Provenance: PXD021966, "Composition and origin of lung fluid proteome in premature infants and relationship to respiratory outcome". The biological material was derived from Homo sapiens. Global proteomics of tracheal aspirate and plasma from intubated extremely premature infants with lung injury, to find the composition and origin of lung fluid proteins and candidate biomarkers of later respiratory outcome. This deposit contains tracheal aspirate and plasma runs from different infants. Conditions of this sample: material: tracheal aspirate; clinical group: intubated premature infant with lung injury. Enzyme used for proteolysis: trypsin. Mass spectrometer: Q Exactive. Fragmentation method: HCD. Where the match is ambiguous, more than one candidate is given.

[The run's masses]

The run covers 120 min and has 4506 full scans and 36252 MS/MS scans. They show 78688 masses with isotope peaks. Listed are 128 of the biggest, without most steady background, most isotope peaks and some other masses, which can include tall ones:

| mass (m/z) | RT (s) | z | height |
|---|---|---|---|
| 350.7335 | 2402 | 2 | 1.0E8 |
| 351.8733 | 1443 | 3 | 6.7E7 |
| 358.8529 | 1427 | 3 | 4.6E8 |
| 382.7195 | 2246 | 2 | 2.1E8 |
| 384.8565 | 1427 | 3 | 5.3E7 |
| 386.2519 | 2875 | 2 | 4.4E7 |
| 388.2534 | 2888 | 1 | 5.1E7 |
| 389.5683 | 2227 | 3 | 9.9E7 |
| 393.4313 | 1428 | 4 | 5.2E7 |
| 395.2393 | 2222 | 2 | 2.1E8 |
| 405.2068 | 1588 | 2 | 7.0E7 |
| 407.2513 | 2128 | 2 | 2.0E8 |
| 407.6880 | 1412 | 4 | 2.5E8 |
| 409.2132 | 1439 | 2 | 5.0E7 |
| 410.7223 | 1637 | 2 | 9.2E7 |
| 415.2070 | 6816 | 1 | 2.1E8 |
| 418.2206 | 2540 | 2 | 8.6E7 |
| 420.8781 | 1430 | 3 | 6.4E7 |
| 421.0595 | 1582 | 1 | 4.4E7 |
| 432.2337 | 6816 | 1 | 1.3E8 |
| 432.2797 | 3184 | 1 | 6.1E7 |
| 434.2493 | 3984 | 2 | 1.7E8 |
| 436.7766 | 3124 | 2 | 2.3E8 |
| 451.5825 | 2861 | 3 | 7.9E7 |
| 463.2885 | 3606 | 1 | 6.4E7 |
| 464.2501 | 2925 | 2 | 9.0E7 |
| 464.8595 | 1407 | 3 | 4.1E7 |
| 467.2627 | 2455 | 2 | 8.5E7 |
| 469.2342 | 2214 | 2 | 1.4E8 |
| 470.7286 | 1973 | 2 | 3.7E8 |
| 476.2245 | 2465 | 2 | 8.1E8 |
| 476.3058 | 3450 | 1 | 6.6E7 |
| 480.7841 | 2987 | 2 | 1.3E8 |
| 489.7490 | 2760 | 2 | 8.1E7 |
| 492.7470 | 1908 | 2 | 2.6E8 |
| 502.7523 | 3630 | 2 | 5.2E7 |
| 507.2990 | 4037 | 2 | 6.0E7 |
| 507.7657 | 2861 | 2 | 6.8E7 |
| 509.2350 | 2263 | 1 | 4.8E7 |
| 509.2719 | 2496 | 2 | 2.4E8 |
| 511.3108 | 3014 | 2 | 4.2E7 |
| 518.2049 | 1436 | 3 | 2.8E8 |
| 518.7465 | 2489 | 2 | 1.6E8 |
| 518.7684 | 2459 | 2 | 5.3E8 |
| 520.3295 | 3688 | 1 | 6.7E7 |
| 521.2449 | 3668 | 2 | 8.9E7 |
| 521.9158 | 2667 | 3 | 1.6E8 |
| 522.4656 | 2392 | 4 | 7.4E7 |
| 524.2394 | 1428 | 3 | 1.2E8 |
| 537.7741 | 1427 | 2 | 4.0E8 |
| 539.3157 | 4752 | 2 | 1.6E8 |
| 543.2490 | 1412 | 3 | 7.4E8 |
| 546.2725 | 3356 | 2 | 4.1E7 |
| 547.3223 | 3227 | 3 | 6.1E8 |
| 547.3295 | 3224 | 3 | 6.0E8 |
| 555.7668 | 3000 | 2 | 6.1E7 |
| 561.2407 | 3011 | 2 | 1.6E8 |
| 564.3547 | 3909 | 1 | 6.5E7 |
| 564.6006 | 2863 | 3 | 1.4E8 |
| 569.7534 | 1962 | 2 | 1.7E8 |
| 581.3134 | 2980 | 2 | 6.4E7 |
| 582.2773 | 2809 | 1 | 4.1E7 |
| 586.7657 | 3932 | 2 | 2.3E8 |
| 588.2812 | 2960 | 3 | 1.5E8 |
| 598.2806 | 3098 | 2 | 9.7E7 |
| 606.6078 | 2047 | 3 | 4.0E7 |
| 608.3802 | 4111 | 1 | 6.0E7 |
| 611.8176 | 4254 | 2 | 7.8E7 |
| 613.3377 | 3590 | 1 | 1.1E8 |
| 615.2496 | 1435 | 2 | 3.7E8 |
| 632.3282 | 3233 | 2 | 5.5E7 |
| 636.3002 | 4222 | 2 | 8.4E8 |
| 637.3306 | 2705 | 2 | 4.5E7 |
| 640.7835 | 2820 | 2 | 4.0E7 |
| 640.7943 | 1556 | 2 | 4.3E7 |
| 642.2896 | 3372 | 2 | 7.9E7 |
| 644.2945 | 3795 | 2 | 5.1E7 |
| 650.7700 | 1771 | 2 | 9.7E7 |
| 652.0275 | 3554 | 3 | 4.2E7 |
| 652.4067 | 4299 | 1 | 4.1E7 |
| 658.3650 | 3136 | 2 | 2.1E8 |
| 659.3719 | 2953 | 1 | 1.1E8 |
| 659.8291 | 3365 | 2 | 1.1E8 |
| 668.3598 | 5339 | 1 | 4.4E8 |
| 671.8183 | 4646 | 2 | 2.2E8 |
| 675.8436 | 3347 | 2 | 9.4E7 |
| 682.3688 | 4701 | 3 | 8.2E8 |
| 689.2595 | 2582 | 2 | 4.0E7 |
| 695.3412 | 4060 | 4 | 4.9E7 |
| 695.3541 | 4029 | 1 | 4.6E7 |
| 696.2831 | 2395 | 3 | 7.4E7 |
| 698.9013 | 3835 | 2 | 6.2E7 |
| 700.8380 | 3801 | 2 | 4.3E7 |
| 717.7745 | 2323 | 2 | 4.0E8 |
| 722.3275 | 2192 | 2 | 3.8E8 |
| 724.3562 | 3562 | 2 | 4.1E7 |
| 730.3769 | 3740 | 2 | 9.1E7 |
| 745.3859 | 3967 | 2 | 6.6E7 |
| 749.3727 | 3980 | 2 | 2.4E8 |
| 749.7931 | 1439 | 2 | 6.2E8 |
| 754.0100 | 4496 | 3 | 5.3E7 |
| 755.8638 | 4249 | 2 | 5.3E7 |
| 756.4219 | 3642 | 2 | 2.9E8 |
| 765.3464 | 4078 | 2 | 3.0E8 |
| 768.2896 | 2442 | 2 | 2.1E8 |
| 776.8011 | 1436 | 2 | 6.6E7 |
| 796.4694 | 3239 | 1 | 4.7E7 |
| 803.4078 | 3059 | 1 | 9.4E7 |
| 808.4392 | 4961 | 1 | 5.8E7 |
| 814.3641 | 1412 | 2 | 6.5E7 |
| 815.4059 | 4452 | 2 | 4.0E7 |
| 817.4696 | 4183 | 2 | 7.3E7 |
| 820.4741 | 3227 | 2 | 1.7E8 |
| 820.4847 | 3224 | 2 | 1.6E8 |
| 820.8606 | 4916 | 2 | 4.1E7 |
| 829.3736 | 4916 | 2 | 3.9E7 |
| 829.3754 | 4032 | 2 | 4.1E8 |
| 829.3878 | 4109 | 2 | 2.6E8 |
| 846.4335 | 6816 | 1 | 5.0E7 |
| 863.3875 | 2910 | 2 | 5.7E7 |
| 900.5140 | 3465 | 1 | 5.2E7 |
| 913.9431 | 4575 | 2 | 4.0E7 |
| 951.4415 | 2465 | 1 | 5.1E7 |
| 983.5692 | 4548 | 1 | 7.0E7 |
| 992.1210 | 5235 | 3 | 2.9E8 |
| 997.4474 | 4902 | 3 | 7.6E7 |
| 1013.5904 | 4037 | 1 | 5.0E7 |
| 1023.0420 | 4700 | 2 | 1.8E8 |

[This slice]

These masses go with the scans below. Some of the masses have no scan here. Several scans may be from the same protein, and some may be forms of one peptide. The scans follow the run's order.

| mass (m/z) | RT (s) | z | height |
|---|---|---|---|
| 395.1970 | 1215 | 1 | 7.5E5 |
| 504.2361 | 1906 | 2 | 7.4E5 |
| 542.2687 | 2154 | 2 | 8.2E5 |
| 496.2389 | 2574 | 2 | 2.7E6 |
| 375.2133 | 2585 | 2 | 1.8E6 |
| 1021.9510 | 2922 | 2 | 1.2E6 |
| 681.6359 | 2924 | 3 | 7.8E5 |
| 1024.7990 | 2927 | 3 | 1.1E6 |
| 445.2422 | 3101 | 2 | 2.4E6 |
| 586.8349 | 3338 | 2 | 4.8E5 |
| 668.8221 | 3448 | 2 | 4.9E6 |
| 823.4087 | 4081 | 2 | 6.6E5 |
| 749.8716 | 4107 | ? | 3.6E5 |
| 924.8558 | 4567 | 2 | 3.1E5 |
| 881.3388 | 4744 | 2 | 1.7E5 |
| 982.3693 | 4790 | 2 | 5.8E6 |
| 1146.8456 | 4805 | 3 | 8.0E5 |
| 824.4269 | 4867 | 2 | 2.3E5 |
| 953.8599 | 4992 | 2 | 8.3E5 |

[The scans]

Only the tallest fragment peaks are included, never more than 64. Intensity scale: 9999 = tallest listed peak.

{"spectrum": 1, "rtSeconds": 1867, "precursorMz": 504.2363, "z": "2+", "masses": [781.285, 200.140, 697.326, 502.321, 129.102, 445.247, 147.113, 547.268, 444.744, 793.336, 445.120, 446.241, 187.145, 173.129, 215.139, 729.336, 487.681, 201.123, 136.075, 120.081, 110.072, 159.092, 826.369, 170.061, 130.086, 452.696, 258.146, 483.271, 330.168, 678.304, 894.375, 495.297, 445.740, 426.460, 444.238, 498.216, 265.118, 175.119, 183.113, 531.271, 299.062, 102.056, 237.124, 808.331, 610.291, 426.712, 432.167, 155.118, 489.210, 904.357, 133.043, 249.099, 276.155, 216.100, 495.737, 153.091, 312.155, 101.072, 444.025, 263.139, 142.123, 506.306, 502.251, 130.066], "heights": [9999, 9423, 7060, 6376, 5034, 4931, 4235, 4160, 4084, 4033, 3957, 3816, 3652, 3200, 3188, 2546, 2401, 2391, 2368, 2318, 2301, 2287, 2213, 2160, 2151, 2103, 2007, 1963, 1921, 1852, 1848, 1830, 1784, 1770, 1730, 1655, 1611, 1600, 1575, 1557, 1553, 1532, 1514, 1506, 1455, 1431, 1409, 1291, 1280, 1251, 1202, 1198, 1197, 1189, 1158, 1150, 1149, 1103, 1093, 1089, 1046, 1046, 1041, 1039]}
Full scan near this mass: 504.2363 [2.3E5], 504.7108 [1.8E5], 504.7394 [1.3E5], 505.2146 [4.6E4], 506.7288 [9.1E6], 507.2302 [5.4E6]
Best hit: LTDMPQM[Oxidation]R
Posterior probability: 70%
Other possibilities: LTDM[Oxidation]PQMR, 10%
Too few site-determining ions to place the modification firmly.
From: Fibrinogen alpha chain (FGA, P02671), if the peptide is right
Peak labels for the first candidate: 101.072 (Imm-Q), 175.119 (y1), 187.145 (a2), 215.139 (b2), 312.155 (b3-H2O), 330.168 (b3), 483.271 (y4-CH4SO), 547.268 (y4), 678.304 (y5), 729.336 (y6-CH4SO), 793.336 (y6), 894.375 (y7)

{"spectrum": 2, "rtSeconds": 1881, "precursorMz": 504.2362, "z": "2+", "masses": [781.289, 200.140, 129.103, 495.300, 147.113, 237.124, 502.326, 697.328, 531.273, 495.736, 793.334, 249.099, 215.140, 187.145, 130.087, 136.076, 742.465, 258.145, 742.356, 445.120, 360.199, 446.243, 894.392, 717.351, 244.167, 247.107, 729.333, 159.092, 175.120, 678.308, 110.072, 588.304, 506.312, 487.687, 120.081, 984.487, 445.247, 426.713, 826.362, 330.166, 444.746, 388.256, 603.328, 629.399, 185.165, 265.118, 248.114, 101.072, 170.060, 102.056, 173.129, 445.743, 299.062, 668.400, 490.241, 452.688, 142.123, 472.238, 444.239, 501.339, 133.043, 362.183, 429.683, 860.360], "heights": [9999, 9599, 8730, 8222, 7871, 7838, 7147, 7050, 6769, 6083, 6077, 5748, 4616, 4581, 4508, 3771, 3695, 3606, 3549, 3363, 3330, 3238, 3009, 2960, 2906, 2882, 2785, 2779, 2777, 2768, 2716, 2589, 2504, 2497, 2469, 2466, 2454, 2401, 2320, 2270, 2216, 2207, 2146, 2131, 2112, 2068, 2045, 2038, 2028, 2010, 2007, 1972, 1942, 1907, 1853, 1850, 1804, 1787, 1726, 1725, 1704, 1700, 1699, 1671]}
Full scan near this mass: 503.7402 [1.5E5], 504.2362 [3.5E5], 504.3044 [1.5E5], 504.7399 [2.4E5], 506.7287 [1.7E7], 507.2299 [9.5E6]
Best hit: LTDM[Oxidation]PQMR
Posterior probability: 80%
Other possibilities: nothing close
From: Fibrinogen alpha chain (FGA, P02671), if the peptide is right
Peak labels: 101.072 (Imm-Q), 175.120 (y1), 187.145 (a2), 215.140 (b2), 330.166 (b3), 472.238 (precursor-CH4SO++), 531.273 (y4), 678.308 (y5), 729.333 (y6-CH4SO), 793.334 (y6), 894.392 (y7)

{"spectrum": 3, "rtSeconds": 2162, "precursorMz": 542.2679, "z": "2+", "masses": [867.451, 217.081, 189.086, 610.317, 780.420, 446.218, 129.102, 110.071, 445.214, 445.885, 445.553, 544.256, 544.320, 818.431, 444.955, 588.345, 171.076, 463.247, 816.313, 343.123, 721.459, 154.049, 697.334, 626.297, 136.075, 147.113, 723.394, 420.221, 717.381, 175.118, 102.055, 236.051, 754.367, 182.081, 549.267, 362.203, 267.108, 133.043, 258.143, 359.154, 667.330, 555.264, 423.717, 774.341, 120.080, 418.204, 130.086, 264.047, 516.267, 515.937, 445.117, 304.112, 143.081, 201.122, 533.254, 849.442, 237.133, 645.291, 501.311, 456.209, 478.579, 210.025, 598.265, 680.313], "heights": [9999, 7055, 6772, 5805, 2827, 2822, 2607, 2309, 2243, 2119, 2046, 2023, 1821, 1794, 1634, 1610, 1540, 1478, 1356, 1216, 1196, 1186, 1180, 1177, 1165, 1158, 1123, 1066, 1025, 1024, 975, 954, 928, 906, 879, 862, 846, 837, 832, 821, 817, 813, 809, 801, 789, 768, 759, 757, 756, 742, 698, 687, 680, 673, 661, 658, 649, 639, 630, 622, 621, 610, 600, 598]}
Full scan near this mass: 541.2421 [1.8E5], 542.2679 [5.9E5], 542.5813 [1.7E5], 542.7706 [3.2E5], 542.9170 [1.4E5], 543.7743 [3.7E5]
Best hit: SESGIFTNTK
Posterior probability: 99%
Other possibilities: nothing close
From: Fibrinogen alpha chain (FGA, P02671)
Peak labels: 102.055 (Imm-E), 120.080 (Imm-F), 129.102 (y1-H2O), 130.086 (y1-NH3), 147.113 (y1), 189.086 (a2), 217.081 (b2), 258.143 (internal SGI), 304.112 (b3), 343.123 (b4-H2O), 362.203 (y3), 446.218 (y4-NH3), 456.209 (b5-H2O), 463.247 (y4), 610.317 (y5), 723.394 (y6), 780.420 (y7), 849.442 (y8-H2O), 867.451 (y8)

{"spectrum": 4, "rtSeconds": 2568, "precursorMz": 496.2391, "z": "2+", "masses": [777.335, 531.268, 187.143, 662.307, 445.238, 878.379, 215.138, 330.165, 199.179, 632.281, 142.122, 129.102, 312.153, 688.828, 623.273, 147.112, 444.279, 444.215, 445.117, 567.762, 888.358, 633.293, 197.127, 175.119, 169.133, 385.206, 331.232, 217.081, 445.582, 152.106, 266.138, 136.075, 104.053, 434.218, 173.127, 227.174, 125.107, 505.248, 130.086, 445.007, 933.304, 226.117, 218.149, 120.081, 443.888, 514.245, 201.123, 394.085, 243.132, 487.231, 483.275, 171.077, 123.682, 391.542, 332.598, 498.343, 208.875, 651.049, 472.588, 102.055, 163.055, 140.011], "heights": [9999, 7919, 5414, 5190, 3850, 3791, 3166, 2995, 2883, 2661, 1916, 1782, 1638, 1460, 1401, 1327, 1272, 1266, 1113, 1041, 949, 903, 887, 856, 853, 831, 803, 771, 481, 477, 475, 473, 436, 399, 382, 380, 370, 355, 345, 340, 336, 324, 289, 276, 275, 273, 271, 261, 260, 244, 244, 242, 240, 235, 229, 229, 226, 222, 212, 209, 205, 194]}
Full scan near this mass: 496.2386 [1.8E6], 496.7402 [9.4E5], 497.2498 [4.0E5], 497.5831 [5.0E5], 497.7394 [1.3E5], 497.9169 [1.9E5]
Best hit: LTDMPQMR
Posterior probability: 99%
Other possibilities: nothing close
From: Fibrinogen alpha chain (FGA, P02671)
Peak labels: 104.053 (Imm-M), 175.119 (y1), 187.143 (a2), 197.127 (b2-H2O), 215.138 (b2), 217.081 (internal TD), 226.117 (internal PQ), 266.138 (y4++), 312.153 (b3-H2O), 330.165 (b3), 434.218 (y3), 487.231 (precursor-H2O++), 514.245 (y4-NH3), 531.268 (y4), 662.307 (y5), 777.335 (y6), 878.379 (y7)

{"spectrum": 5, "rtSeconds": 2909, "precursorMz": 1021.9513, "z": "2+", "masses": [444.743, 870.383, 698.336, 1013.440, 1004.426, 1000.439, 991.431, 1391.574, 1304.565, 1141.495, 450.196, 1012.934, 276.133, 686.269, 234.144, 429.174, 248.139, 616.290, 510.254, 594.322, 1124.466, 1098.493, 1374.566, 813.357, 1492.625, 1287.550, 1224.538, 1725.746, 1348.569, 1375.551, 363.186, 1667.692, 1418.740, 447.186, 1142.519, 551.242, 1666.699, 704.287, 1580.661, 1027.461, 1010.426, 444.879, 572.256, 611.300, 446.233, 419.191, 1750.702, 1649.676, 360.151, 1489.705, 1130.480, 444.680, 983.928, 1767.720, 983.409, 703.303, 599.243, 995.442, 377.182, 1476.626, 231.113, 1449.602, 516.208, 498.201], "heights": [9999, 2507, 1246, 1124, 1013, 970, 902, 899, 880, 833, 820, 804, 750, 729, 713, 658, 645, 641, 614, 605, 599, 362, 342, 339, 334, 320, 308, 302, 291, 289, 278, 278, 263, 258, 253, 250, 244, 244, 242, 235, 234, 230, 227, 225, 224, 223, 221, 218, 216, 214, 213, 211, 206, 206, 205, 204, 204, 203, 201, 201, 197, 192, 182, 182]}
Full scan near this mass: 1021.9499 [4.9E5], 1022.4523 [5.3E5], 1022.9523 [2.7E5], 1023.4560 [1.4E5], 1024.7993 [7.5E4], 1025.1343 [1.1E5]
Best hit: QFTSSTSYNR[Deamidated]GDSTFESK
Posterior probability: 90%
Other possibilities: nothing close
From: Fibrinogen alpha chain (FGA, P02671)
Peak labels: 234.144 (y2), 248.139 (a2), 276.133 (b2), 360.151 (b3-NH3), 363.186 (y3), 377.182 (b3), 447.186 (b4-NH3), 510.254 (y4), 551.242 (b5), 611.300 (y5), 698.336 (y6), 813.357 (y7), 870.383 (y8), 1010.426 (y9-NH3), 1012.934 (precursor-H2O++), 1013.440 (precursor-NH3++), 1027.461 (y9), 1124.466 (y10-NH3), 1141.495 (y10), 1287.550 (y11-NH3), 1304.565 (y11), 1374.566 (y12-NH3), 1492.625 (y13), 1649.676 (y15-NH3), 1666.699 (y15), 1667.692 (y15 M+1)

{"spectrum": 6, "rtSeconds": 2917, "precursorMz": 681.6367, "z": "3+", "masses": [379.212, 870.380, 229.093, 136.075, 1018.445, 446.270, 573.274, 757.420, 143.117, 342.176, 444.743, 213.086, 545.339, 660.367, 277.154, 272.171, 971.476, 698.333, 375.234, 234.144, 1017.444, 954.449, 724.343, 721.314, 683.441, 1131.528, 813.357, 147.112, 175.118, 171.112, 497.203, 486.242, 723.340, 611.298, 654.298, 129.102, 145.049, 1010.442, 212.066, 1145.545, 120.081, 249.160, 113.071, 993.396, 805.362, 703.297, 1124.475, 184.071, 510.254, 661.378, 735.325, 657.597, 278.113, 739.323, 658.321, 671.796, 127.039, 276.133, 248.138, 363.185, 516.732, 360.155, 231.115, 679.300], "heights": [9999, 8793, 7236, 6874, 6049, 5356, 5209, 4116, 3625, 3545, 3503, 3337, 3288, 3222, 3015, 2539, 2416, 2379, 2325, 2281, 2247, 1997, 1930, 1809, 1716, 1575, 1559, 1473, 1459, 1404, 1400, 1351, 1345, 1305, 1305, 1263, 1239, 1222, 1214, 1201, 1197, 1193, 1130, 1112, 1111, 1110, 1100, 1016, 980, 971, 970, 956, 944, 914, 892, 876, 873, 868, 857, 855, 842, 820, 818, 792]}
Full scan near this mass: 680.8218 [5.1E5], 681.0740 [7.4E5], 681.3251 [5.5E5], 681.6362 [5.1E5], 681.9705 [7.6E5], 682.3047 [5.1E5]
The same neutral mass as scan 5, in a different charge state and at about the same time. Shared peaks include that scan's b2, y2, y3, y4, y5, y6, y7 and y8.
Best hit: QFTSSTSYNR[Deamidated]GDSTFESK
Posterior probability: 90%
Other possibilities: nothing close
From: Fibrinogen alpha chain (FGA, P02671)
Peak labels: 120.081 (Imm-F), 129.102 (y1-H2O), 136.075 (Imm-Y), 147.112 (y1), 234.144 (y2), 248.138 (a2), 276.133 (b2), 360.155 (b3-NH3), 363.185 (y3), 510.254 (y4), 611.298 (y5), 698.333 (y6), 721.314 (b7-H2O), 739.323 (b7), 813.357 (y7), 870.380 (y8), 1010.442 (y9-NH3), 1124.475 (y10-NH3)

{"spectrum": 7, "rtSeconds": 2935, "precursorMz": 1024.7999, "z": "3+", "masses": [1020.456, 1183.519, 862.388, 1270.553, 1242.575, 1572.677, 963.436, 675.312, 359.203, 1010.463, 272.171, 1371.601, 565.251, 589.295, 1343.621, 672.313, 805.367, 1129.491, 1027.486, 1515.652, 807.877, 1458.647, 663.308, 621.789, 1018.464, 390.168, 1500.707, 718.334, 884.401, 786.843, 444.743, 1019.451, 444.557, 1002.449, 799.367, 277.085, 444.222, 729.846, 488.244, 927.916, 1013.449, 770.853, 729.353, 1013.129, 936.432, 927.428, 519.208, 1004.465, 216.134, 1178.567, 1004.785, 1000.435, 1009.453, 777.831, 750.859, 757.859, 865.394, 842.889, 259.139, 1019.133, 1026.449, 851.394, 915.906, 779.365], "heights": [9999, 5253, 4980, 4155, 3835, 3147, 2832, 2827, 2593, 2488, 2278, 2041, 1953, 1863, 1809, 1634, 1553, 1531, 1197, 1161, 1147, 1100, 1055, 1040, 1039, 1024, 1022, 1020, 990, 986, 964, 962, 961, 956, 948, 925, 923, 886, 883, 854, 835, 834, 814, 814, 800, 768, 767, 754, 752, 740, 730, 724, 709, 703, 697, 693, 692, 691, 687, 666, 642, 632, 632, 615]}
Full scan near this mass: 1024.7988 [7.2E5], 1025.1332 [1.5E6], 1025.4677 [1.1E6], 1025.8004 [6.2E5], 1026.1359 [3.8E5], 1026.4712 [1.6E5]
Best hit: M[Oxidation]ELERPGGNEITR[Deamidated]GGSTSYGTGSETESPR
Posterior probability: 90%
Other possibilities: nothing close
From: Fibrinogen alpha chain (FGA, P02671)
Peak labels: 259.139 (internal TR[Deamidated]), 272.171 (y2), 277.085 (b2), 359.203 (y3), 390.168 (b3), 488.244 (y4), 519.208 (b4), 565.251 (b10++), 589.295 (y5), 621.789 (b11++), 663.308 (b12-H2O++), 672.313 (b12++), 675.312 (b5), 718.334 (y6), 750.859 (b13++), 770.853 (b14-NH3++), 777.831 (y16-H2O++), 779.365 (b14++), 786.843 (y16++), 799.367 (b15-NH3++), 805.367 (y7), 807.877 (b15++), 842.889 (b16-NH3++), 851.394 (b16++), 862.388 (y8), 915.906 (y18++), 936.432 (b18-H2O++), 963.436 (y9), 1002.449 (y10-H2O), 1020.456 (y10), 1129.491 (b10), 1183.519 (y11), 1242.575 (b11), 1270.553 (y12), 1343.621 (b12), 1371.601 (y13), 1500.707 (b13), 1515.652 (y15), 1572.677 (y16)

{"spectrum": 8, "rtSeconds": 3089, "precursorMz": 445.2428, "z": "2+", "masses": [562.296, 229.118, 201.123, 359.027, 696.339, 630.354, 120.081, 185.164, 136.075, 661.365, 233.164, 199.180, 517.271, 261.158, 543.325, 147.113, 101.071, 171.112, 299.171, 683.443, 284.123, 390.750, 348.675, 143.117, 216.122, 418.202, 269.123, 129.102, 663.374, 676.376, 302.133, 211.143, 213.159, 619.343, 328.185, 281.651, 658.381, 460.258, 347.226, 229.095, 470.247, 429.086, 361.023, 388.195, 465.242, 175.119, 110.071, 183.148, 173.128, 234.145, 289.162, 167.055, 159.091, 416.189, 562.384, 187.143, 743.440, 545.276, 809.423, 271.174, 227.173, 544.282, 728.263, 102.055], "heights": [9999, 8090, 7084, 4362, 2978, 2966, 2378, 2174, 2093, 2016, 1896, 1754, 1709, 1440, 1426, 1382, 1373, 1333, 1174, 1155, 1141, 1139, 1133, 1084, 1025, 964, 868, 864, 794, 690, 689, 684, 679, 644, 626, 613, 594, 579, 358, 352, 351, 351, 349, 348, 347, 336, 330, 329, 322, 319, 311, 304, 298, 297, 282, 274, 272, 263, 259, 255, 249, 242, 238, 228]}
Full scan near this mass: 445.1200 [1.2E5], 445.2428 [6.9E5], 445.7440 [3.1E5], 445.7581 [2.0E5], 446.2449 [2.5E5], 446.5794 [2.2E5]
Best hit: DLVPGNFK
Posterior probability: 95%
Other possibilities: nothing close
From: Fibrinogen alpha chain (FGA, P02671)
Peak labels: 120.081 (Imm-F), 129.102 (y1-H2O), 147.113 (y1), 185.164 (internal LV-CO), 201.123 (a2), 213.159 (internal LV), 229.118 (b2), 269.123 (internal PGN), 281.651 (y5++), 328.185 (b3), 416.189 (internal PGNF), 465.242 (y4), 562.296 (y5), 661.365 (y6)

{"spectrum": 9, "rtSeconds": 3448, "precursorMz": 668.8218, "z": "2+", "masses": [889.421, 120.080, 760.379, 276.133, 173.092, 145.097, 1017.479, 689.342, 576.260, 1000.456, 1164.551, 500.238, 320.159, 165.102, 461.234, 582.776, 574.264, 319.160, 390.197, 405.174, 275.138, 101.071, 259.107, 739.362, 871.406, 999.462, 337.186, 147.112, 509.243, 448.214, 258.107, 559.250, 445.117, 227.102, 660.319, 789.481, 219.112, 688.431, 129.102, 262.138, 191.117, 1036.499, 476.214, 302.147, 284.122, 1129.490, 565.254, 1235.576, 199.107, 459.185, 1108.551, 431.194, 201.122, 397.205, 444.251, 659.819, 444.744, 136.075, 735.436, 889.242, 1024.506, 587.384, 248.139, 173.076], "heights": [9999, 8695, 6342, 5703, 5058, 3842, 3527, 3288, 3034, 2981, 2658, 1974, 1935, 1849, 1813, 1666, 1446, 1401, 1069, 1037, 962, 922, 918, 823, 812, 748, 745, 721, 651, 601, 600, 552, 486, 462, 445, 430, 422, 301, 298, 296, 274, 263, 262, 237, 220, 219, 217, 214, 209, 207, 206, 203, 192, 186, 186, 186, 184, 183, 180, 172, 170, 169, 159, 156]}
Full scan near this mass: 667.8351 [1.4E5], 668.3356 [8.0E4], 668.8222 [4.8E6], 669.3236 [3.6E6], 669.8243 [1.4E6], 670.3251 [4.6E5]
Best hit: TAFQEALDAAGDK
Posterior probability: 99%
Other possibilities: nothing close
From: Thioredoxin (TXN, P10599)
Peak labels: 101.071 (Imm-Q), 120.080 (Imm-F), 129.102 (y1-H2O), 145.097 (a2), 147.112 (y1), 173.092 (b2), 191.117 (internal AF-CO), 219.112 (internal AF), 248.139 (internal FQ-CO), 258.107 (internal QE), 262.138 (y2), 276.133 (internal FQ), 302.147 (b3-H2O), 319.160 (y3), 320.159 (b3), 390.197 (y4), 405.174 (internal FQE), 431.194 (b4-NH3), 448.214 (b4), 461.234 (y5), 476.214 (internal AFQE), 500.238 (y10-H2O++), 509.243 (y10++), 559.250 (b5-H2O), 574.264 (y11-NH3++), 576.260 (y6), 582.776 (y11++), 659.819 (precursor-H2O++), 689.342 (y7), 760.379 (y8), 871.406 (y9-H2O), 889.421 (y9), 999.462 (y10-H2O), 1017.479 (y10), 1164.551 (y11), 1235.576 (y12)

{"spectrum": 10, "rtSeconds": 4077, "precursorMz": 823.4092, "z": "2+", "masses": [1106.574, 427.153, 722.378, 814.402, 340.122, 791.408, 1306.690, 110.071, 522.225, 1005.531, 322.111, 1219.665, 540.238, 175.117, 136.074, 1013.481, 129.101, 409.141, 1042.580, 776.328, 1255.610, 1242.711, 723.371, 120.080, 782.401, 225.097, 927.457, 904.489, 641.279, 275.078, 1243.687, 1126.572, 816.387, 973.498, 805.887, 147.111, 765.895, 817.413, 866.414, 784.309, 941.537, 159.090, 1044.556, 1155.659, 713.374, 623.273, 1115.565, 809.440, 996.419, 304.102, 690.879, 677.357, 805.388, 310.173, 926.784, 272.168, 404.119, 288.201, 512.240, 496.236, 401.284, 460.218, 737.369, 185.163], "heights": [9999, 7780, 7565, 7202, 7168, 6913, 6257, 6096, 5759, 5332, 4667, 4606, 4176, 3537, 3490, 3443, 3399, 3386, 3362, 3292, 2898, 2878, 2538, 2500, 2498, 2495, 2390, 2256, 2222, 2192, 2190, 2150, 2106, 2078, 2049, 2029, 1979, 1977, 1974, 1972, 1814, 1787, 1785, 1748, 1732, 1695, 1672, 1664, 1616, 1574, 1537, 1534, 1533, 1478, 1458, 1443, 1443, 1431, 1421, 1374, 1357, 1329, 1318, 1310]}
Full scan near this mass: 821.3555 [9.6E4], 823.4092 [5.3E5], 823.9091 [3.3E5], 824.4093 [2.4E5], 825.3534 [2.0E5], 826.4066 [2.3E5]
Best hit: DSHSLTTNIM[Oxidation]EILR
Posterior probability: 99%
Other possibilities: nothing close
From: Fibrinogen alpha chain (FGA, P02671)
Peak labels: 110.071 (Imm-H), 175.117 (y1), 225.097 (internal SH), 288.201 (y2), 322.111 (b3-H2O), 340.122 (b3), 401.284 (y3), 409.141 (b4-H2O), 427.153 (b4), 512.240 (a5), 522.225 (b5-H2O), 540.238 (b5), 623.273 (b11++), 641.279 (b6), 677.357 (y5), 713.374 (y12-H2O++), 722.378 (y12++), 765.895 (y13++), 791.408 (precursor-CH4SO++), 814.402 (precursor-H2O++), 904.489 (y7), 941.537 (y8-CH4SO), 1005.531 (y8), 1042.580 (y9-CH4SO), 1106.574 (y9), 1155.659 (y10-CH4SO), 1219.665 (y10), 1306.690 (y11)

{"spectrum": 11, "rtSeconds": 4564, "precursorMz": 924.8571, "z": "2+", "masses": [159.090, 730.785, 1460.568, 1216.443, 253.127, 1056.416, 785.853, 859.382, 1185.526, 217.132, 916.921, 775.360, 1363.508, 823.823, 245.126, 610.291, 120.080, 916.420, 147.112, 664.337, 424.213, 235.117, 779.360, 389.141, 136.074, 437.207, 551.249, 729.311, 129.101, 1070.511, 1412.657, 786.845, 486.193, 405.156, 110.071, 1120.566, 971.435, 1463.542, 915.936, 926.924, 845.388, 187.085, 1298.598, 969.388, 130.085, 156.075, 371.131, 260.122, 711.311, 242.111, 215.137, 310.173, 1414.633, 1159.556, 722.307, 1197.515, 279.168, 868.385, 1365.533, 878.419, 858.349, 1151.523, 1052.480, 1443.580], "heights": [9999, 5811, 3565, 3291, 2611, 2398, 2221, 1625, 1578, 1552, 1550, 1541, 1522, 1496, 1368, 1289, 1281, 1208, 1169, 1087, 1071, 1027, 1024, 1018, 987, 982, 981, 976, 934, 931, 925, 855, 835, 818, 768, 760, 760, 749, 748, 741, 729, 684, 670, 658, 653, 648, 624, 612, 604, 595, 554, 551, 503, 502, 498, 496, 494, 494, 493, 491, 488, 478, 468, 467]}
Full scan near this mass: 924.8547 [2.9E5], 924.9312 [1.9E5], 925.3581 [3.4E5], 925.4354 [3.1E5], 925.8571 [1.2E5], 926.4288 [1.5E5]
Best hit: SDWPFC[Carbamidomethyl]SDEDWNYK
Posterior probability: 99%
Other possibilities: nothing close
From: Fibrinogen alpha chain (FGA, P02671)
Peak labels: 120.080 (Imm-F), 129.101 (y1-H2O), 130.085 (y1-NH3), 136.074 (Imm-Y), 147.112 (y1), 159.090 (Imm-W), 217.132 (internal PF-CO), 245.126 (internal PF), 310.173 (y2), 371.131 (b3-H2O), 389.141 (b3), 405.156 (internal PFC[Carbamidomethyl]), 424.213 (y3), 486.193 (b4), 610.291 (y4), 730.785 (y11++), 823.823 (y12++), 969.388 (y7), 1056.416 (y8), 1216.443 (y9), 1363.508 (y10), 1460.568 (y11)

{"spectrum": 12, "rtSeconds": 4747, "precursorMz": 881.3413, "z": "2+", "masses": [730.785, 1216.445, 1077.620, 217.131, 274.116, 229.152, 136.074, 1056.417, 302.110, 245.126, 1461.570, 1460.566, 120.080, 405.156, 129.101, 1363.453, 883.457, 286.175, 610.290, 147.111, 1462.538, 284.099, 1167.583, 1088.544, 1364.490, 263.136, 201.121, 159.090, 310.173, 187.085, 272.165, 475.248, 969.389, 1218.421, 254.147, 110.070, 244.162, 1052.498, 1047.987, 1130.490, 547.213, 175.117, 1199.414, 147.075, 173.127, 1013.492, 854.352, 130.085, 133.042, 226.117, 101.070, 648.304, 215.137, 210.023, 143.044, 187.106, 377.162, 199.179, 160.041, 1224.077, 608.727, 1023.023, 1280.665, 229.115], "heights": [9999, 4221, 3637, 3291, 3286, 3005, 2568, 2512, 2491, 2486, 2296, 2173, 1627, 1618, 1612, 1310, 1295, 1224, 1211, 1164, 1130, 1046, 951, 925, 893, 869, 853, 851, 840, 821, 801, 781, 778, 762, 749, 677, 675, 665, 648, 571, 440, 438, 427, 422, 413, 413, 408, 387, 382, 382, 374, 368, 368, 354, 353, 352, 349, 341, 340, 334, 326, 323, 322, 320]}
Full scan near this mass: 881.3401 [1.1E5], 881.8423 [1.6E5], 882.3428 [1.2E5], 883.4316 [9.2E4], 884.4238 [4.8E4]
Against scan 11, this peptide measures about 87.03 Da lighter. Shared peaks include that scan's y1, y2, y4, y7, y8, y9, y11 and y11++. Moved by the same mass: scan 11's b3 to 302.110 (b2 here).
Best hit: DWPFC[Carbamidomethyl]SDEDWNYK
Posterior probability: 99%
Other possibilities: nothing close
From: Fibrinogen alpha chain (FGA, P02671)
Peak labels: 120.080 (Imm-F), 129.101 (y1-H2O), 130.085 (y1-NH3), 133.042 (Imm-C(cam)), 136.074 (Imm-Y), 147.111 (y1), 159.090 (Imm-W), 217.131 (internal PF-CO), 245.126 (internal PF), 274.116 (a2), 284.099 (b2-H2O), 302.110 (b2), 310.173 (y2), 405.156 (internal PFC[Carbamidomethyl]), 608.727 (y9++), 610.290 (y4), 730.785 (y11++), 854.352 (y6), 969.389 (y7), 1056.417 (y8), 1199.414 (y9-NH3), 1216.445 (y9), 1460.566 (y11), 1461.570 (y11 M+1)

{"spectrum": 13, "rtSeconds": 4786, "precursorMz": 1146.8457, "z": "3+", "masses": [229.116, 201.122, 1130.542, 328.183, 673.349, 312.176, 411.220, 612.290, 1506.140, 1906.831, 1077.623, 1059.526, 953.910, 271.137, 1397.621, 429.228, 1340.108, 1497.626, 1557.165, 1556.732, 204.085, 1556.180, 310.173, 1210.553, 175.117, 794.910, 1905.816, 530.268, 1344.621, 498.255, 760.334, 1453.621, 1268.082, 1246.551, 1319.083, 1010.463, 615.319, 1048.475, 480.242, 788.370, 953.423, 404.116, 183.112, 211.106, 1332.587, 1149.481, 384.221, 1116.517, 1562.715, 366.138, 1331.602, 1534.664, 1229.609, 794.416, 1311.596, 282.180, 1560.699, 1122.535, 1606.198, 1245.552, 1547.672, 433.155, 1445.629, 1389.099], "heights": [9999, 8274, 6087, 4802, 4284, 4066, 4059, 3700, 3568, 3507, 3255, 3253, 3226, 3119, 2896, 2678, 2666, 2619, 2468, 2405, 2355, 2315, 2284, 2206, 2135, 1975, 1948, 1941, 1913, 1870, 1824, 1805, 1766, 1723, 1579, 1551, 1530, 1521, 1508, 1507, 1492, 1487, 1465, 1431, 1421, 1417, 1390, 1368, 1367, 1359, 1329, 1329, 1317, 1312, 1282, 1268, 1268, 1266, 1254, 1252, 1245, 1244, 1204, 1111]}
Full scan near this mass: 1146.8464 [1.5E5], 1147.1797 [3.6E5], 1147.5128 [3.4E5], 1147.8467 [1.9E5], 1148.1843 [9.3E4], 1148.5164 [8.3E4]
Best hit: EVVTSEDGSDC[Carbamidomethyl]PEAM[Oxidation]DLGTLSGIGTLDGFR[Deamidated]HR
Posterior probability: 65%
Other possibilities: nothing close
From: Fibrinogen alpha chain (FGA, P02671), if the peptide is right
Peak labels: 175.117 (y1), 201.122 (a2), 211.106 (b2-H2O), 229.116 (b2), 310.173 (b3-H2O), 312.176 (y2), 328.183 (b3), 411.220 (b4-H2O), 429.228 (b4), 433.155 (internal TSED), 498.255 (b5-H2O), 530.268 (y9++), 615.319 (y11++), 673.349 (y5), 760.334 (b7), 788.370 (y6), 794.416 (y15++), 794.910 (y15++ M+1), 1059.526 (y9), 1130.542 (y21++), 1210.553 (y22++), 1229.609 (y11), 1268.082 (y23++), 1311.596 (y24++), 1331.602 (y25-NH3++), 1340.108 (y25++), 1389.099 (y26-NH3++), 1397.621 (y26++), 1453.621 (y27-NH3++), 1547.672 (y29-NH3++), 1556.180 (y29++)

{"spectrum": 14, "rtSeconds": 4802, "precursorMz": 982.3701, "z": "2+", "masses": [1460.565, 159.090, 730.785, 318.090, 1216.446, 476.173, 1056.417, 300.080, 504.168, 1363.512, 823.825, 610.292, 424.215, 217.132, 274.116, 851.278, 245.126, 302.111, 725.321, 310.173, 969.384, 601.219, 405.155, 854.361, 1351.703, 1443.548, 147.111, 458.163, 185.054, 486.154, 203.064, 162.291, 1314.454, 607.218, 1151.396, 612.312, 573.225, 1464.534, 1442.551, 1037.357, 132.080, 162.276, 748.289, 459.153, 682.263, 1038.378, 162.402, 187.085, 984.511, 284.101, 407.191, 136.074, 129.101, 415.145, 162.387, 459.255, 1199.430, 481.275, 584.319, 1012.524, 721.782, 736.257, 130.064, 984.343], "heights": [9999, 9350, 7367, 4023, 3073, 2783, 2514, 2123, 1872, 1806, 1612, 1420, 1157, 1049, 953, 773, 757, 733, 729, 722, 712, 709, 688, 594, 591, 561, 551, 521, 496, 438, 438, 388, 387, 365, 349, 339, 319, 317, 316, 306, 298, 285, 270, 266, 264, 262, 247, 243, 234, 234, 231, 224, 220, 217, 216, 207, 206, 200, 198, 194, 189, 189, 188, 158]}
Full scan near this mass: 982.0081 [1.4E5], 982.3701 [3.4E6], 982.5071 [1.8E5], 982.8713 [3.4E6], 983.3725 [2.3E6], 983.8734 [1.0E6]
Relative to scan 11, this peptide measures about 115.03 Da heavier. Shared peaks include scan 11's y4, y7, y8, y9, y10, y11, y11++ and y12++. Moved by the same mass: that scan's b3 to 504.168 (b4 here), b4 to 601.219 (b5 here).
Best hit: DSDWPFC[Carbamidomethyl]SDEDWNYK
Posterior probability: 99%
Other possibilities: nothing close
From: Fibrinogen alpha chain (FGA, P02671)
Peak labels: 129.101 (y1-H2O), 136.074 (Imm-Y), 147.111 (y1), 159.090 (Imm-W), 185.054 (b2-H2O), 203.064 (b2), 217.132 (internal PF-CO), 245.126 (internal PF), 274.116 (internal DW-CO), 300.080 (b3-H2O), 302.111 (internal DW), 310.173 (y2), 318.090 (b3), 405.155 (internal PFC[Carbamidomethyl]), 407.191 (y3-NH3), 424.215 (y3), 476.173 (a4), 486.154 (b4-H2O), 504.168 (b4), 573.225 (a5), 601.219 (b5), 610.292 (y4), 682.263 (y10++), 721.782 (y11-H2O++), 725.321 (y5), 730.785 (y11++), 736.257 (internal PFC[Carbamidomethyl]SDE), 748.289 (b6), 823.825 (y12++), 854.361 (y6), 969.384 (y7), 1056.417 (y8), 1199.430 (y9-NH3), 1216.446 (y9), 1363.512 (y10), 1442.551 (y11-H2O), 1443.548 (y11-NH3), 1460.565 (y11)

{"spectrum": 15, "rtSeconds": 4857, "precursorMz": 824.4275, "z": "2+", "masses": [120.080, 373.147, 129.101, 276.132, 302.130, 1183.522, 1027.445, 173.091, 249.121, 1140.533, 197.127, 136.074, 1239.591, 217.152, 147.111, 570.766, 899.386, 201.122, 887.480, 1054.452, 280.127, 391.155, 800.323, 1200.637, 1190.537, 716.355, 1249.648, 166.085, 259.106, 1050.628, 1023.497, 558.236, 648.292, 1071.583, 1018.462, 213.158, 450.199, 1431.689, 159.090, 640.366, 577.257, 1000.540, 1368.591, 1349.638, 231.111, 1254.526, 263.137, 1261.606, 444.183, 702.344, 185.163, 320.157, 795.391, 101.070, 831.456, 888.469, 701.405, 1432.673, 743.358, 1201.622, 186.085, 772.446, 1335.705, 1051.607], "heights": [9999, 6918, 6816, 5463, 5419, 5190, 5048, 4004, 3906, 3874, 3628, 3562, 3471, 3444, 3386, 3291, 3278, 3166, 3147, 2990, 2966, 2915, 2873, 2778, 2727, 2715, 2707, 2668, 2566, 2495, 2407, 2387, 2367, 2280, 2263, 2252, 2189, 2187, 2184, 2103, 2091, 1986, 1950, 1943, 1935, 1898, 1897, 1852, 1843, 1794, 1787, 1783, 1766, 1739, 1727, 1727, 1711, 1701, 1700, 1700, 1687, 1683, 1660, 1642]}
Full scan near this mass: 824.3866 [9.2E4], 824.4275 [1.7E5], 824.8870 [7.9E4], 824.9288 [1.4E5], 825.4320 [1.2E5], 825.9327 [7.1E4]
Relative to scan 9, the neutral mass is about 311.21 Da heavier. Recurring here: scan 9's b2 and b3. Moved by the same mass: scan 9's y4 to 701.405 (y7 here), y5 to 772.446 (y8 here), y6 to 887.480 (y9 here), y7 to 1000.540 (y10 here), y8 to 1071.583 (y11 here).
Best hit: TAFQEALDAAGDKLVV
Posterior probability: 99%
Other possibilities: nothing close
From: Thioredoxin (TXN, P10599)
Peak labels: 101.070 (Imm-Q), 120.080 (Imm-F), 173.091 (b2), 217.152 (y2), 320.157 (b3), 577.257 (b5), 648.292 (b6), 701.405 (y7), 716.355 (b14++), 743.358 (b7-H2O), 772.446 (y8), 887.480 (y9), 1000.540 (y10), 1018.462 (b10), 1071.583 (y11), 1190.537 (b12), 1200.637 (y12), 1431.689 (b14)

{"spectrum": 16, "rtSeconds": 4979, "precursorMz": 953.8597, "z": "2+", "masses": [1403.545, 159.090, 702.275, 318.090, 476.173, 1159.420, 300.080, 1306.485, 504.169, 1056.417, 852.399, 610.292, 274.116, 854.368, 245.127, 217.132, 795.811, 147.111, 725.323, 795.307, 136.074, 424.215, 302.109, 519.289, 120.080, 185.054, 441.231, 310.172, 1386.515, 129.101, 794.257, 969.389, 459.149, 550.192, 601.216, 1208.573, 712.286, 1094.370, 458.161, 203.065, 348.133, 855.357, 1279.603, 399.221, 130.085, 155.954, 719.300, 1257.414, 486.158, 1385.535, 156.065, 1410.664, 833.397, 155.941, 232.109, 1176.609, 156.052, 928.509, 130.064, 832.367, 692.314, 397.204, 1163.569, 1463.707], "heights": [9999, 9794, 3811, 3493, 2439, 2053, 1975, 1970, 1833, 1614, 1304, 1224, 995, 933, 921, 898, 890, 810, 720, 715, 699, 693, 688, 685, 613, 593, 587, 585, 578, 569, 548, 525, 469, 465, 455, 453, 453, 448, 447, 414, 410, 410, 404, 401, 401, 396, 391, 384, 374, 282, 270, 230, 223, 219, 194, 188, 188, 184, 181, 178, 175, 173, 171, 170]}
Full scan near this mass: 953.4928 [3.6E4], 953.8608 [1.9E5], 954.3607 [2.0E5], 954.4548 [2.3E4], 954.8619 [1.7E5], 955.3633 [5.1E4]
Compared with scan 14, the neutral mass is about 57.02 Da lighter. The peaks in common include that scan's y1, y2, y3, y4, y5, y6, y7 and y8. Shifted by that mass, divided by the ion's charge: scan 14's y9 to 1159.420, y10 to 1306.485, y11 to 1403.545, y11++ to 702.275, y12++ to 795.307.
Best hit: DSDWPFCSDEDWNYK
Posterior probability: 99%
Other possibilities: nothing close
From: Fibrinogen alpha chain (FGA, P02671)
Peak labels: 120.080 (Imm-F), 129.101 (y1-H2O), 130.085 (y1-NH3), 136.074 (Imm-Y), 147.111 (y1), 159.090 (Imm-W), 185.054 (b2-H2O), 203.065 (b2), 217.132 (internal PF-CO), 245.127 (internal PF), 274.116 (internal DW-CO), 300.080 (b3-H2O), 302.109 (internal DW), 310.172 (y2), 318.090 (b3), 348.133 (internal PFC), 424.215 (y3), 476.173 (a4), 486.158 (b4-H2O), 504.169 (b4), 550.192 (internal PFCSD), 601.216 (b5), 610.292 (y4), 702.275 (y11++), 725.323 (y5), 795.307 (y12++), 795.811 (y12++ M+1), 854.368 (y6), 969.389 (y7), 1056.417 (y8), 1159.420 (y9), 1306.485 (y10), 1385.535 (y11-H2O), 1386.515 (y11-NH3), 1403.545 (y11)

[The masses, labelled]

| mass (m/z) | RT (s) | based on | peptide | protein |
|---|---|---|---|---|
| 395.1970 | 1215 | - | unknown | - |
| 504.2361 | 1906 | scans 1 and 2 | LTDM[Oxidation]PQMR (uncertain) | FGA, if the peptide is right |
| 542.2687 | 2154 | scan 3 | SESGIFTNTK | FGA |
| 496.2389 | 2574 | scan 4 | LTDMPQMR | FGA |
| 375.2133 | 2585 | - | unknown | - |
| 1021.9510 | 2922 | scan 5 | QFTSSTSYNR[Deamidated]GDSTFESK | FGA |
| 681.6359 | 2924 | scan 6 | QFTSSTSYNR[Deamidated]GDSTFESK | FGA |
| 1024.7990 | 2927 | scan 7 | M[Oxidation]ELERPGGNEITR[Deamidated]GGSTSYGTGSETESPR | FGA |
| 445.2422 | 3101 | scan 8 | DLVPGNFK | FGA |
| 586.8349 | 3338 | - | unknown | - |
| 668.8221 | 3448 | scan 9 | TAFQEALDAAGDK | TXN |
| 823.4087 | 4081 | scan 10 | DSHSLTTNIM[Oxidation]EILR | FGA |
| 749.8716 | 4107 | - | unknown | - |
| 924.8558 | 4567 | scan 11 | SDWPFC[Carbamidomethyl]SDEDWNYK | FGA |
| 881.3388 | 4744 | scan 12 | DWPFC[Carbamidomethyl]SDEDWNYK | FGA |
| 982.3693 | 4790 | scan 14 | DSDWPFC[Carbamidomethyl]SDEDWNYK | FGA |
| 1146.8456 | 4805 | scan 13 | EVVTSEDGSDC[Carbamidomethyl]PEAM[Oxidation]DLGTLSGIGTLDGFR[Deamidated]HR (uncertain) | FGA, if the peptide is right |
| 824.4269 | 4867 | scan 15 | TAFQEALDAAGDKLVV | TXN |
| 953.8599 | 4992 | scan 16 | DSDWPFCSDEDWNYK | FGA |

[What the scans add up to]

- Scans 3, 4, 5, 6, 7, 8, 10, 11, 12, 14 and 16: 9 peptides of Fibrinogen alpha chain (FGA, P02671). These scans cover residues 49-63, 101-114, 231-238, 251-287, 549-558 and 582-599 of its 866 residues. Scans 1, 2 and 13 may belong here too.
- Scans 9 and 15: 2 peptides of Thioredoxin (TXN, P10599). These scans cover residues 9-24 of its 105 residues.